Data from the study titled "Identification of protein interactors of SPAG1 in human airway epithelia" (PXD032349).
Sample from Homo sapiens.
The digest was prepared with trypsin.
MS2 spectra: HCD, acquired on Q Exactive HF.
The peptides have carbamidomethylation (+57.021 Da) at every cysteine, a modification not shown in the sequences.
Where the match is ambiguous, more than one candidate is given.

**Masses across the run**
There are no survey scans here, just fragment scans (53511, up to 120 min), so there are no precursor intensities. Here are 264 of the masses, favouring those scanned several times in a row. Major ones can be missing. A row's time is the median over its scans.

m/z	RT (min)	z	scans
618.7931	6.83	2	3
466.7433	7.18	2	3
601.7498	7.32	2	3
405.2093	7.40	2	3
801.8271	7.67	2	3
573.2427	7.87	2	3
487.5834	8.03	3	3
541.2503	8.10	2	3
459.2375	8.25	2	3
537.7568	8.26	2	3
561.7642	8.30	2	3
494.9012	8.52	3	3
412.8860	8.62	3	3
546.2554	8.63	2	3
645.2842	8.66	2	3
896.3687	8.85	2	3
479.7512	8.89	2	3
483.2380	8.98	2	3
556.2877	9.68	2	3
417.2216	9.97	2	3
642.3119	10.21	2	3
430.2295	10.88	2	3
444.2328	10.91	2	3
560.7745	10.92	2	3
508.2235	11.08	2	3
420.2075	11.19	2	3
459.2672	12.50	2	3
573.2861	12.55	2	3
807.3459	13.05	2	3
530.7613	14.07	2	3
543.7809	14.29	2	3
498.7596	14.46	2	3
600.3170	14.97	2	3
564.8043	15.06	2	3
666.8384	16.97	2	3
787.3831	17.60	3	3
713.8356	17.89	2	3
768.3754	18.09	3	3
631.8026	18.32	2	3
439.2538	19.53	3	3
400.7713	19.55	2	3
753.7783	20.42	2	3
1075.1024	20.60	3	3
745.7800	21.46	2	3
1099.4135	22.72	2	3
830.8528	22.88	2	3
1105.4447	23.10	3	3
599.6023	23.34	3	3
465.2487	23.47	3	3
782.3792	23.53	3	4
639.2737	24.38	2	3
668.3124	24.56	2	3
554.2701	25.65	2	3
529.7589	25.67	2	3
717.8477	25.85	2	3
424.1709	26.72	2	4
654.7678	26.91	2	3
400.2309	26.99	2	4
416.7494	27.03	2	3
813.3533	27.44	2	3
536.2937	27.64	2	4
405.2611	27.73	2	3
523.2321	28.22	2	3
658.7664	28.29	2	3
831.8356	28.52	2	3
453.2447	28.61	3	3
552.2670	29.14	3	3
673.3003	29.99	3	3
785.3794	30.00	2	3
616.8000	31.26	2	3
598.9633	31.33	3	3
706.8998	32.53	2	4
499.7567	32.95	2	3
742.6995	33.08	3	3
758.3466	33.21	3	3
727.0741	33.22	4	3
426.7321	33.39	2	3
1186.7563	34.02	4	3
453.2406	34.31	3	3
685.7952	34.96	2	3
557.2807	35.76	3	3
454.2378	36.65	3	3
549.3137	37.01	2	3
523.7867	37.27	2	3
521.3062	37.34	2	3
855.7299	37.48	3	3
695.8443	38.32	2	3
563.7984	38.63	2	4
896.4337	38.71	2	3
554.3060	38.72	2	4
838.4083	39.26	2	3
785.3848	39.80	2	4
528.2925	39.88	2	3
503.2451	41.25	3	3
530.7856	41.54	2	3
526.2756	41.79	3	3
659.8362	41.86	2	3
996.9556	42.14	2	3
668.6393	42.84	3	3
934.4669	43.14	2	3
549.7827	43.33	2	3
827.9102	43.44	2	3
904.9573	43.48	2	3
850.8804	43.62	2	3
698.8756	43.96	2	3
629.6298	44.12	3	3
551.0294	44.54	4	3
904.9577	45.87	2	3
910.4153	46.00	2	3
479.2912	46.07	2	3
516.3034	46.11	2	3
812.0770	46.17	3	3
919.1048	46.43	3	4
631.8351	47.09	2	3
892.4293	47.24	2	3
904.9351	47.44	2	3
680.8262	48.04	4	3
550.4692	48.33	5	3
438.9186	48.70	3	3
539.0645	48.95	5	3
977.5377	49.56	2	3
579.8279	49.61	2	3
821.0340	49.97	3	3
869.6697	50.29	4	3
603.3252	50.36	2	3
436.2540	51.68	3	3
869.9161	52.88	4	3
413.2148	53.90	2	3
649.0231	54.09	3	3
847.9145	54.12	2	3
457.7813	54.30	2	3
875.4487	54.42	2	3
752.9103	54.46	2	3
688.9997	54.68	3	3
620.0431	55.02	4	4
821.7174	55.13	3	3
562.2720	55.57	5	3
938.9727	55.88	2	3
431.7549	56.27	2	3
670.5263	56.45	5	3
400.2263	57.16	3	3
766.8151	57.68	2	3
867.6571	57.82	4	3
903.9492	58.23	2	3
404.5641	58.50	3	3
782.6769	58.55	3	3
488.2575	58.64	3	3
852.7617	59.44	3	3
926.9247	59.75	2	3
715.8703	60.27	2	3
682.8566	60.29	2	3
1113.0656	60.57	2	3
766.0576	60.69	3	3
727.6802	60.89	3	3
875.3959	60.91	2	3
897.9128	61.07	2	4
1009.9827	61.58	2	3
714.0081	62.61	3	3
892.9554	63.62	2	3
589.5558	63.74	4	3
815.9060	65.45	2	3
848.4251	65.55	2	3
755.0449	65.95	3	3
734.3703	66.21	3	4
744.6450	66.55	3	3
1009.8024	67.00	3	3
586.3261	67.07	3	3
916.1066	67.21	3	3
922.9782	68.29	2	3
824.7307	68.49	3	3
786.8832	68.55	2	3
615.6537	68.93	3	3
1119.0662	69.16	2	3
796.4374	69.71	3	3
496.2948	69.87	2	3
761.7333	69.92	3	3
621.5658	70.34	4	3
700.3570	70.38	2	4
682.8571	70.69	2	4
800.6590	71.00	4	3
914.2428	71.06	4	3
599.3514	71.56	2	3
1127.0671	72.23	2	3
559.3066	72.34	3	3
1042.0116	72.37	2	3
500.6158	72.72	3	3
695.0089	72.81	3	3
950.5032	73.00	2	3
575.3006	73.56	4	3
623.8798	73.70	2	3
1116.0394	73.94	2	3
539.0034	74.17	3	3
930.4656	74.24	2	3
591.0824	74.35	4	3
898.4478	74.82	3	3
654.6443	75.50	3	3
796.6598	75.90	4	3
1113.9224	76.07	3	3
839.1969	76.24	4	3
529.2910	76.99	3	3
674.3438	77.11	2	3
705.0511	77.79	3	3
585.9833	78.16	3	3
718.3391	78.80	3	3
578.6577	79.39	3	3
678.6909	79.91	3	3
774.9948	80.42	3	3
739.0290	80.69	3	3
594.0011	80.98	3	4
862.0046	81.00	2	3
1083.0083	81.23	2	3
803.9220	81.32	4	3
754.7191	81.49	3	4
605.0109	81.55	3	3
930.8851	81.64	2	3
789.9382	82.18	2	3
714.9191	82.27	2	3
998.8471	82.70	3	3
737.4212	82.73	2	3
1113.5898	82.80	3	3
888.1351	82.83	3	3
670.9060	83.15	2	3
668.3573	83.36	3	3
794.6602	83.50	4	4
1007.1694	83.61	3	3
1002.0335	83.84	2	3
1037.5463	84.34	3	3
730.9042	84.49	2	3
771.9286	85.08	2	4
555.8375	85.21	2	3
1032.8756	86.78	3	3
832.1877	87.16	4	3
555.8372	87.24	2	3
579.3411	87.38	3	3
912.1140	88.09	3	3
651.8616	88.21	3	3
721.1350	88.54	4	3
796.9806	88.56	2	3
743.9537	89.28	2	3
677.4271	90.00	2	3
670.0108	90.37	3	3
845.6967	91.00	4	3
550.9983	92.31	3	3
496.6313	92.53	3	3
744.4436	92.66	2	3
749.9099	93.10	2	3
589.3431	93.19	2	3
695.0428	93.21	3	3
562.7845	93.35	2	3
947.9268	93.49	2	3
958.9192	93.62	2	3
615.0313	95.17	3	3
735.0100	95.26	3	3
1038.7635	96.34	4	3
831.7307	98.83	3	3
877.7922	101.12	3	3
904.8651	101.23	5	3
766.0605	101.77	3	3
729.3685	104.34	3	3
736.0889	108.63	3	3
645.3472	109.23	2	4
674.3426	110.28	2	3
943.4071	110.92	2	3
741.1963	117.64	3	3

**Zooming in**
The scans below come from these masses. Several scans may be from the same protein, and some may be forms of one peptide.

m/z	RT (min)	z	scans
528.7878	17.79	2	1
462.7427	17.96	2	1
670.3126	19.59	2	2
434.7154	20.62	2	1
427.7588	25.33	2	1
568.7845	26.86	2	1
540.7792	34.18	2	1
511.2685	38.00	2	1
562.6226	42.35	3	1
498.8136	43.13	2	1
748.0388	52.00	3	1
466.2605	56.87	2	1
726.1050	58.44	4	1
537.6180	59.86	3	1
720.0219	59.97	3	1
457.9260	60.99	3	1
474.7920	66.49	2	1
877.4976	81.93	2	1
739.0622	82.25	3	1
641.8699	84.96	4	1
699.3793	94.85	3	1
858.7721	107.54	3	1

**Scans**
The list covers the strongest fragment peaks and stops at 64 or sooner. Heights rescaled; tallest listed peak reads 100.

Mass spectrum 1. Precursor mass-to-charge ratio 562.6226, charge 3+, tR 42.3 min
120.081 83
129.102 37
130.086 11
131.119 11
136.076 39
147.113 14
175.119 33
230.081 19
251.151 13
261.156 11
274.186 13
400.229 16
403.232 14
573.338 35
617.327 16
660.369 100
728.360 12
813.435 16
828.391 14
Best hit: no peptide assigned

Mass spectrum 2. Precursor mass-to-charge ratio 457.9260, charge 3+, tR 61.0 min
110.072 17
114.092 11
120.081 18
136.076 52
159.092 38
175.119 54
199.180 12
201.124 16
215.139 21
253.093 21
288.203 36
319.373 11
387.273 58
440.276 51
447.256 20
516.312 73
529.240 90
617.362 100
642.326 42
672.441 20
Best hit: YLHDIITEVIR
Conf.: 99%
Competing matches: none close
From: TRAF3-interacting protein 1 (TRAF3IP1, Q8TDR0)
Matched peaks: 175.119 = y1 +R; 288.203 = y2 +I; 387.273 = y3 +V; 516.312 = y4 +E; 617.362 = y5 +T; 529.240 = b4; 642.326 = b5 +I; 215.139 = int(IT); 253.093 = int(HD); 110.072 = imm H; 136.076 = imm Y

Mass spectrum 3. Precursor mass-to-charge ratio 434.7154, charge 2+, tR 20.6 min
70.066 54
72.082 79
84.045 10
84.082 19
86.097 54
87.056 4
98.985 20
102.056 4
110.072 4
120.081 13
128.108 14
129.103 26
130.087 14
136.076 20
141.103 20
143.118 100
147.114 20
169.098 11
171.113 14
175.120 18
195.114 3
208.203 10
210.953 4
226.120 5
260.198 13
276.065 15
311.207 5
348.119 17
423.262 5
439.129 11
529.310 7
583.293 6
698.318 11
Best hit: AVDCYLK
Conf.: 99%
Competing matches: none close
From: Intraflagellar transport protein 172 homolog (IFT172, Q9UG01)
Matched peaks: 147.114 = y1 +K; 260.198 = y2 +L; 423.262 = y3 +Y; 583.293 = y4 +C; 698.318 = y5 +D; 171.113 = b2 +AV; 129.103 = y1-18; 130.087 = y1-17; 143.118 = a2; 276.065 = int(DC); 439.129 = int(DCY); 72.082 = imm V; 84.082 = imm K-17; 86.097 = imm L/I; 136.076 = imm Y

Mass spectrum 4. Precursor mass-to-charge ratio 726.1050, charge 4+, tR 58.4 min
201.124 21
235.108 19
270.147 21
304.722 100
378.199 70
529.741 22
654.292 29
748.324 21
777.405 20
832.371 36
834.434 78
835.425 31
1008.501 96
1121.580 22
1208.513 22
Best hit: FCKYEHDDIVSTVSVLSSGTQAVSGSK
Conf.: 90%
Competing matches: none close
From: Methylosome protein WDR77 (WDR77, Q9BQA1)
Matched peaks: 378.199 = y4; 777.405 = y8; 834.434 = y9 +G; 1008.501 = y11 +SS; 1121.580 = y12 +L; 1208.513 = b9; 654.292 = b10^2+ +V; 748.324 = b12^2+ +ST; 832.371 = b14-18^2+; 201.124 = int(TV)

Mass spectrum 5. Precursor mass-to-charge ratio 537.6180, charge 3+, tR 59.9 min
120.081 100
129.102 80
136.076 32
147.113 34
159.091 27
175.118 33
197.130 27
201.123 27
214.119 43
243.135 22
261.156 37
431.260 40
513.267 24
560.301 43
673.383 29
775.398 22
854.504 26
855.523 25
Best hit: VNVEAPDVNLEGLGGK
Conf.: 90%
Competing matches: none close
From: Neuroblast differentiation-associated protein AHNAK (AHNAK, Q09666)
Matched peaks: 147.113 = y1 +K; 261.156 = y3 +GG; 431.260 = y5 +GL; 560.301 = y6 +E; 673.383 = y7 +L; 214.119 = b2 +VN; 513.267 = b5 +VEA; 129.102 = y1-18

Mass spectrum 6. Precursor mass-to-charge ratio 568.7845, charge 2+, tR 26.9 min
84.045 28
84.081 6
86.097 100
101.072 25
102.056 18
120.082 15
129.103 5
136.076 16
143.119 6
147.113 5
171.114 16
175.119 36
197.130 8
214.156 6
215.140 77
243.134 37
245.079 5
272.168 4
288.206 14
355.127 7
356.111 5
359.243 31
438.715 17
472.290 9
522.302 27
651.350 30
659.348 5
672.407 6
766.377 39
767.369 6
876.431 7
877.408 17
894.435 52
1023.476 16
Best hit: LEQDEYALR
Conf.: 99%
Competing matches: none close
From: Trifunctional enzyme subunit beta, mitochondrial (HADHB, P55084)
Matched peaks: 175.119 = y1 +R; 288.206 = y2 +L; 359.243 = y3 +A; 522.302 = y4 +Y; 651.350 = y5 +E; 766.377 = y6 +D; 894.435 = y7 +Q; 1023.476 = y8 +E; 243.134 = b2 +LE; 876.431 = y7-18; 877.408 = y7-17; 438.715 = y7-18^2+; 215.140 = a2; 245.079 = int(DE); 84.045 = imm E-18; 86.097 = imm L/I; 101.072 = imm Q; 102.056 = imm E; 136.076 = imm Y

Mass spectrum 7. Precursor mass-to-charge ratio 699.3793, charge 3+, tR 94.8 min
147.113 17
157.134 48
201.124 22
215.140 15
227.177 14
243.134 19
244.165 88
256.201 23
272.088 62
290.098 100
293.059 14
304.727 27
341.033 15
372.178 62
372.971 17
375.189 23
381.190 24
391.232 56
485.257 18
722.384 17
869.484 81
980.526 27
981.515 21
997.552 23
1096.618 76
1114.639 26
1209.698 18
Best hit: SSDILEELIVQGIIQSHSK
Conf.: 90%
Competing matches: none close
From: Stathmin domain-containing protein 1 (STMND1, H3BQB6)
Matched peaks: 147.113 = y1 +K; 869.484 = y8; 997.552 = y9 +Q; 1096.618 = y10 +V; 1209.698 = y11 +I; 290.098 = b3 +SSD; 980.526 = y9-17; 272.088 = b3-18; 215.140 = int(LE-28); 227.177 = int(IL); 243.134 = int(LE); 372.178 = int(LEE)

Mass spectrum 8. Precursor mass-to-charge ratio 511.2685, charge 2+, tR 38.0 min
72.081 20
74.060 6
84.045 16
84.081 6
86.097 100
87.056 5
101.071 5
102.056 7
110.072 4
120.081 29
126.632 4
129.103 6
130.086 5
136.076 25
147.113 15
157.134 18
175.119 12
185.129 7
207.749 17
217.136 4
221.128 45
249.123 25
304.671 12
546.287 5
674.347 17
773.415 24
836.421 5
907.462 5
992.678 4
Best hit: TFVQELER
Conf.: 99%
Competing matches: none close
From: Unconventional myosin-XVIIIa (MYO18A, Q92614)
Matched peaks: 175.119 = y1 +R; 546.287 = y4 +ELE; 674.347 = y5 +Q; 773.415 = y6 +V; 249.123 = b2 +TF; 74.060 = a1; 221.128 = a2; 72.081 = imm V; 84.045 = imm E-18; 86.097 = imm L/I; 101.071 = imm Q; 102.056 = imm E; 120.081 = imm F

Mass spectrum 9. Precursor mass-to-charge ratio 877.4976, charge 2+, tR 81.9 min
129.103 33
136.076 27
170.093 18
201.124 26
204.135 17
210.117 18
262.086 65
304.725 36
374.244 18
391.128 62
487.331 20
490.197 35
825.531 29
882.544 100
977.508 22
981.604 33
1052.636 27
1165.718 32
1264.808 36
Best hit: NM[Oxidation]EVVLAVGPQLIGIGK
Conf.: 99%
Competing matches: none close
From: Intraflagellar transport protein 172 homolog (IFT172, Q9UG01)
Matched peaks: 204.135 = y2 +GK; 374.244 = y4 +GI; 487.331 = y5 +I; 825.531 = y8 +PQL; 882.544 = y9 +G; 981.604 = y10 +V; 1052.636 = y11 +A; 1165.718 = y12 +L; 1264.808 = y13 +V; 262.086 = b2 +NM[Oxidation]; 391.128 = b3 +E; 490.197 = b4 +V; 129.103 = y1-18

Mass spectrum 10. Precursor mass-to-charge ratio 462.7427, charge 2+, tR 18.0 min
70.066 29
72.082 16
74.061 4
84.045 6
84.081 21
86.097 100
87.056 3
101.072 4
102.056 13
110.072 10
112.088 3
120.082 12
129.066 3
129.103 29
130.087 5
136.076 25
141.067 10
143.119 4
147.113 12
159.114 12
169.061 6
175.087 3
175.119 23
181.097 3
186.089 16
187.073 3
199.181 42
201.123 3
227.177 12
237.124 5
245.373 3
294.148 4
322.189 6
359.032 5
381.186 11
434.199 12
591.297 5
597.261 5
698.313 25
Best hit: LITYGSDR
Conf.: 70%
Competing matches: none close
From: Propionyl-CoA carboxylase alpha chain, mitochondrial (PCCA, P05165), if the peptide is right
Matched peaks: 175.119 = y1 +R; 434.199 = y4 +GSD; 597.261 = y5 +Y; 698.313 = y6 +T; 227.177 = b2 +LI; 199.181 = a2; 74.061 = imm T; 86.097 = imm L/I; 112.088 = imm R-17; 136.076 = imm Y

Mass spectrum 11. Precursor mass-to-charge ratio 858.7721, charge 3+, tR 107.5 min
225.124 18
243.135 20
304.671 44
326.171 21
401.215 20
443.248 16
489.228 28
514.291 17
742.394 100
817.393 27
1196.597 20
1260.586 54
Best hit: [Acetyl]-LSTVASTDILATVLEEM[Oxidation]PPFPER
Conf.: 40%
Competing matches: none close
From: AP-2 complex subunit alpha-2 (AP2A2, O94973), if the peptide is right
Matched peaks: 401.215 = y3 +PER; 742.394 = y6 +PPF; 1260.586 = y10; 243.135 = b2 +[Acetyl]-LS; 443.248 = b4 +TV; 514.291 = b5 +A; 817.393 = b8 +STD; 1196.597 = y10-64; 225.124 = b2-18; 326.171 = b3-18

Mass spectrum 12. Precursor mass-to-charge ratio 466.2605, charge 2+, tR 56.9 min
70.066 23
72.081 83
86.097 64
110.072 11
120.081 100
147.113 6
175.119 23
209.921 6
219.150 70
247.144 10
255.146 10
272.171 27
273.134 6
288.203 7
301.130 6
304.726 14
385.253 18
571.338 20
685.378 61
Best hit: VFNWIPR
Conf.: 99%
Competing matches: none close
From: Intraflagellar transport protein 172 homolog (IFT172, Q9UG01)
Matched peaks: 175.119 = y1 +R; 272.171 = y2 +P; 385.253 = y3 +I; 571.338 = y4 +W; 685.378 = y5 +N; 247.144 = b2 +VF; 255.146 = y2-17; 219.150 = a2; 273.134 = int(NW-28); 301.130 = int(NW); 70.066 = imm P; 72.081 = imm V; 86.097 = imm L/I; 120.081 = imm F

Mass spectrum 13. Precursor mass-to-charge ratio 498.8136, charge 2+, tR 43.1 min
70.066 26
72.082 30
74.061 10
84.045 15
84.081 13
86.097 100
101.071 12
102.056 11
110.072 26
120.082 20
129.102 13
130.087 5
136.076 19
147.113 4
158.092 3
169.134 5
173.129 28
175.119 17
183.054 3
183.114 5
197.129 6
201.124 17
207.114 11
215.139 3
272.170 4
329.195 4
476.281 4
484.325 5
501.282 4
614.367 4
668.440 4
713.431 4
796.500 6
Best hit: TVQALVLPR
Conf.: 99%
Competing matches: none close
From: Phosphatidylinositol polyphosphate 5-phosphatase type IV (INPP5E, Q9NRR6)
Matched peaks: 175.119 = y1 +R; 272.170 = y2 +P; 484.325 = y4 +VL; 668.440 = y6 +AL; 796.500 = y7 +Q; 201.124 = b2 +TV; 158.092 = y1-17; 183.114 = b2-18; 74.061 = a1; 173.129 = a2; 70.066 = imm P; 72.082 = imm V; 84.045 = imm Q-17; 86.097 = imm L/I; 101.071 = imm Q

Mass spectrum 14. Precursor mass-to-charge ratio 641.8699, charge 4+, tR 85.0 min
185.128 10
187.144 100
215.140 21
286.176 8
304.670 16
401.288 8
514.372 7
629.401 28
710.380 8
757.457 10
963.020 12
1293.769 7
Best hit: TLAIIKPDIVDKEEEIQDIILR
Conf.: 90%
Competing matches: none close
From: Nucleoside diphosphate kinase homolog 5 (NME5, P56597)
Matched peaks: 401.288 = y3 +ILR; 514.372 = y4 +I; 629.401 = y5 +D; 757.457 = y6 +Q; 963.020 = y16^2+; 215.140 = b2 +TL; 286.176 = b3 +A; 187.144 = a2; 185.128 = int(LA)

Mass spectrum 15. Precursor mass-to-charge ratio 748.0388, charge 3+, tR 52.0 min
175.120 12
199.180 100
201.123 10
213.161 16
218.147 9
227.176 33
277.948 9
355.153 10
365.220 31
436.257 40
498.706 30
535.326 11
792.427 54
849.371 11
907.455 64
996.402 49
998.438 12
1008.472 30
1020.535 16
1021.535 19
Best hit: LLPSANHSDSAELDGAEVAFAK
Conf.: 90%
Competing matches: none close
From: Stathmin domain-containing protein 1 (STMND1, H3BQB6)
Matched peaks: 365.220 = y3 +FAK; 436.257 = y4 +A; 535.326 = y5 +V; 792.427 = y8 +GAE; 907.455 = y9 +D; 1020.535 = y10 +L; 1008.472 = y20^2+; 227.176 = b2 +LL; 201.123 = y2-17; 199.180 = a2; 1021.535 = y10 M+1

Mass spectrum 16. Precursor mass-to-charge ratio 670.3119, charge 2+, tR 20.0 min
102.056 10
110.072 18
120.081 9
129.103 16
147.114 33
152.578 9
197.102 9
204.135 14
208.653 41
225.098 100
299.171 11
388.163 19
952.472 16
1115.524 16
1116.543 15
Best hit: SHYGYEVEEVK
Conf.: 90%
Competing matches: none close
From: Intraflagellar transport protein 172 homolog (IFT172, Q9UG01)
Matched peaks: 147.114 = y1 +K; 952.472 = y8; 1115.524 = y9 +Y; 225.098 = b2 +SH; 388.163 = b3 +Y; 129.103 = y1-18; 197.102 = a2; 102.056 = imm E; 110.072 = imm H

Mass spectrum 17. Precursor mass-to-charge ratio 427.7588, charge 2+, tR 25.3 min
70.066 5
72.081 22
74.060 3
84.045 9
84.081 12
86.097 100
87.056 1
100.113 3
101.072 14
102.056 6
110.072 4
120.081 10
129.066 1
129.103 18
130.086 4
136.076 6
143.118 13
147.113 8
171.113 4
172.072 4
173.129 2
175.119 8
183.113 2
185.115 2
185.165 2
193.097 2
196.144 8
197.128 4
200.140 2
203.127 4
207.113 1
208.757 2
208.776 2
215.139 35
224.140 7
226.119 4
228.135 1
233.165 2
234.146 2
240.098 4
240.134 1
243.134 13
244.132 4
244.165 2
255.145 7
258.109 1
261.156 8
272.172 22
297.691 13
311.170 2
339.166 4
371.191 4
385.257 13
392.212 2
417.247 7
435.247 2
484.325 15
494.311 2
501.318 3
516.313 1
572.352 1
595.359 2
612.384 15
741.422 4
Best hit: LEQVLPR
Conf.: 99%
Competing matches: none close
From: Intraflagellar transport protein 172 homolog (IFT172, Q9UG01)
Matched peaks: 175.119 = y1 +R; 272.172 = y2 +P; 385.257 = y3 +L; 484.325 = y4 +V; 612.384 = y5 +Q; 741.422 = y6 +E; 243.134 = b2 +LE; 371.191 = b3 +Q; 255.145 = y2-17; 595.359 = y5-17; 215.139 = a2; 200.140 = int(QV-28); 228.135 = int(QV); 240.098 = int(EQ-18); 258.109 = int(EQ); 70.066 = imm P; 72.081 = imm V; 84.045 = imm E-18; 86.097 = imm L/I; 101.072 = imm Q; 102.056 = imm E

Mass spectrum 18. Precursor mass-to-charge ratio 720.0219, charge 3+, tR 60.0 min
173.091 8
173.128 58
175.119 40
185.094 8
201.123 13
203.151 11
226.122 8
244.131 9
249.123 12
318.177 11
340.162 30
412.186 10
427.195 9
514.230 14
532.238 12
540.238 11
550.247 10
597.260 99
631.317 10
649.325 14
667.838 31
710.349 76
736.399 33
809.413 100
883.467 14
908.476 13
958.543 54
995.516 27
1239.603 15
Best hit: EFTTAVSSPGGQSVVLGSYDR at M+1
Conf.: 99%
Competing matches: none close
From: Intraflagellar transport protein 172 homolog (IFT172, Q9UG01)
Matched peaks: 175.119 = y1 +R; 540.238 = y4 +SYD; 597.260 = y5 +G; 710.349 = y6 +L; 809.413 = y7 +V; 908.476 = y8 +V; 995.516 = y9 +S; 667.838 = y13^2+; 550.247 = b5; 649.325 = b6 +V; 532.238 = b5-18; 631.317 = b6-18; 249.123 = a2; 173.091 = int(TA); 340.162 = int(PGGQ); 427.195 = int(PGGQS)

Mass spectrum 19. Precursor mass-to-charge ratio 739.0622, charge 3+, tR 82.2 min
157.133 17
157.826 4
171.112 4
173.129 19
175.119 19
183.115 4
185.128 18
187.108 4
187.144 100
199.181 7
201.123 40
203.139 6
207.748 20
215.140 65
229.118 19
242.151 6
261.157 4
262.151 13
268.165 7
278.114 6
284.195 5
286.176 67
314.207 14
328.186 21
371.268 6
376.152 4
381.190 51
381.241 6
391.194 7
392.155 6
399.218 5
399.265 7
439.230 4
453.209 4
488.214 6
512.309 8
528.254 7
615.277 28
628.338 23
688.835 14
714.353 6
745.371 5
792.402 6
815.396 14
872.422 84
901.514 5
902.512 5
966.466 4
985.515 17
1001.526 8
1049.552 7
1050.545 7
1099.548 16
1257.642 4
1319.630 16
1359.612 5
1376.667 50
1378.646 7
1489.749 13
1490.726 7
Best hit: TIAIVDLIGGYNIGTVSHESR
Conf.: 99%
Competing matches: none close
From: Intraflagellar transport protein 172 homolog (IFT172, Q9UG01)
Matched peaks: 175.119 = y1 +R; 262.151 = y2 +S; 391.194 = y3 +E; 528.254 = y4 +H; 615.277 = y5 +S; 714.353 = y6 +V; 815.396 = y7 +T; 872.422 = y8 +G; 985.515 = y9 +I; 1099.548 = y10 +N; 1319.630 = y12 +GY; 1376.667 = y13 +G; 688.835 = y13^2+; 1489.749 = y14 +I; 745.371 = y14^2+; 215.140 = b2 +TI; 286.176 = b3 +A; 399.265 = b4 +I; 1359.612 = y13-17; 268.165 = b3-18; 187.144 = a2; 371.268 = a4; 157.133 = int(IA-28); 171.112 = int(IG); 173.129 = int(TV-28); 183.115 = int(TV-18); 185.128 = int(IA); 187.108 = int(VS); 201.123 = int(TV); 229.118 = int(DL); 278.114 = int(YN); 284.195 = int(AIV); 328.186 = int(IVD); 392.155 = int(GGYN); 453.209 = int(VSHE)

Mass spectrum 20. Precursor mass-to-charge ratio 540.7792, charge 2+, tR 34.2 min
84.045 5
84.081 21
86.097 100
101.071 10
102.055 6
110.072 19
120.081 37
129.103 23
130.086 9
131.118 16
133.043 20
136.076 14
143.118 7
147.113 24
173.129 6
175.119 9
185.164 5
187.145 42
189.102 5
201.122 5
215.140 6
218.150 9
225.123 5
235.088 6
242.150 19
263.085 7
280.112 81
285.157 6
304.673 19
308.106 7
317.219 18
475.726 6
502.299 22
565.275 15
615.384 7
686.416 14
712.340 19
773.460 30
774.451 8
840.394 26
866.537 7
Best hit: CFSALGQVAK
Conf.: 99%
Competing matches: none close
From: Intraflagellar transport protein 172 homolog (IFT172, Q9UG01)
Matched peaks: 147.113 = y1 +K; 218.150 = y2 +A; 317.219 = y3 +V; 502.299 = y5 +GQ; 615.384 = y6 +L; 686.416 = y7 +A; 773.460 = y8 +S; 308.106 = b2 +CF; 129.103 = y1-18; 130.086 = y1-17; 201.122 = y2-17; 133.043 = a1; 280.112 = a2; 242.150 = int(ALG); 285.157 = int(GQV); 84.045 = imm Q-17; 84.081 = imm K-17; 86.097 = imm L/I; 101.071 = imm Q; 120.081 = imm F

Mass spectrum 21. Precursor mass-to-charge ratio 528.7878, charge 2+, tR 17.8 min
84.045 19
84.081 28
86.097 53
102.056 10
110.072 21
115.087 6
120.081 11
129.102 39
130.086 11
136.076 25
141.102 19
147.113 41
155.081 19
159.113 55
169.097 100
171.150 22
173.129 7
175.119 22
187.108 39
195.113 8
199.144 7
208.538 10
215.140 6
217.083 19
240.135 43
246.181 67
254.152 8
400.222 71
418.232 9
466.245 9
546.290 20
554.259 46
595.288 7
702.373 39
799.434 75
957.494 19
Best hit: VSAPGVQGDVK
Conf.: 99%
Competing matches: none close
From: Neuroblast differentiation-associated protein AHNAK (AHNAK, Q09666)
Matched peaks: 147.113 = y1 +K; 246.181 = y2 +V; 418.232 = y4 +GD; 546.290 = y5 +Q; 702.373 = y7 +GV; 799.434 = y8 +P; 400.222 = y8^2+; 957.494 = y10 +SA; 187.108 = b2 +VS; 129.102 = y1-18; 130.086 = y1-17; 169.097 = b2-18; 240.135 = b3-18; 159.113 = a2; 155.081 = int(PG); 254.152 = int(PGV); 554.259 = int(PGVQGD); 84.045 = imm Q-17; 84.081 = imm K-17

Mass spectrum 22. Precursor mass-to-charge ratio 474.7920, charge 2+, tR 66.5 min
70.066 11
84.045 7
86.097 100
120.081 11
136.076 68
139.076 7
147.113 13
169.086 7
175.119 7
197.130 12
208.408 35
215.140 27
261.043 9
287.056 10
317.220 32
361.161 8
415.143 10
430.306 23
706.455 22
Best hit: ELYLLGIK
Conf.: 98%
Competing matches: none close
From: Phosphatidylinositol polyphosphate 5-phosphatase type IV (INPP5E, Q9NRR6)
Matched peaks: 147.113 = y1 +K; 317.220 = y3 +GI; 430.306 = y4 +L; 706.455 = y6 +YL; 215.140 = a2; 84.045 = imm E-18; 86.097 = imm L/I; 136.076 = imm Y

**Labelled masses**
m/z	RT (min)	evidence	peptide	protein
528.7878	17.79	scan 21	VSAPGVQGDVK	AHNAK
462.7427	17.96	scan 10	LITYGSDR (uncertain)	PCCA, if the peptide is right
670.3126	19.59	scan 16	SHYGYEVEEVK	IFT172
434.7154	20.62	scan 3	AVDCYLK	IFT172
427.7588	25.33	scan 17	LEQVLPR	IFT172
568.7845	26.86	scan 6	LEQDEYALR	HADHB
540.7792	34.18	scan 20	CFSALGQVAK	IFT172
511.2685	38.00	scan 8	TFVQELER	MYO18A
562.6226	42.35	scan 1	unknown	-
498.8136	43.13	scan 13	TVQALVLPR	INPP5E
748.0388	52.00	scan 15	LLPSANHSDSAELDGAEVAFAK	STMND1
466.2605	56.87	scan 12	VFNWIPR	IFT172
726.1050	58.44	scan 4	FCKYEHDDIVSTVSVLSSGTQAVSGSK	WDR77
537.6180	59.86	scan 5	VNVEAPDVNLEGLGGK	AHNAK
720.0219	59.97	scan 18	EFTTAVSSPGGQSVVLGSYDR at M+1	IFT172
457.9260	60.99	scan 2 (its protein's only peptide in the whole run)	YLHDIITEVIR	TRAF3IP1 (rests on one peptide)
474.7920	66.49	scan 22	ELYLLGIK	INPP5E
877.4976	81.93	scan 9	NM[Oxidation]EVVLAVGPQLIGIGK	IFT172
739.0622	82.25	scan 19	TIAIVDLIGGYNIGTVSHESR	IFT172
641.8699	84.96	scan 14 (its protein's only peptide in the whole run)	TLAIIKPDIVDKEEEIQDIILR	NME5 (rests on one peptide)
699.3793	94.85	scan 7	SSDILEELIVQGIIQSHSK	STMND1
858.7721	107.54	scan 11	[Acetyl]-LSTVASTDILATVLEEM[Oxidation]PPFPER (only a guess)	AP2A2, if the peptide is right

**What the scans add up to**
- Scans 3, 9, 12, 16, 17, 18, 19 and 20: 8 peptides of Intraflagellar transport protein 172 homolog (IFT172, Q9UG01). These scans cover residues 242-262, 265-271, 351-361, 467-487, 647-656, 1295-1301, 1331-1347 and 1658-1664 of its 1749 residues.
- Scans 5 and 21: 2 peptides of Neuroblast differentiation-associated protein AHNAK (AHNAK, Q09666). These scans cover residues 520-530 and 664-679 of its 5890 residues.
- Scans 7 and 15: 2 peptides of Stathmin domain-containing protein 1 (STMND1, H3BQB6). These scans cover residues 108-126 and 196-217 of its 276 residues.
- Scans 13 and 22: 2 peptides of Phosphatidylinositol polyphosphate 5-phosphatase type IV (INPP5E, Q9NRR6). These scans cover residues 442-450 and 612-619 of its 644 residues.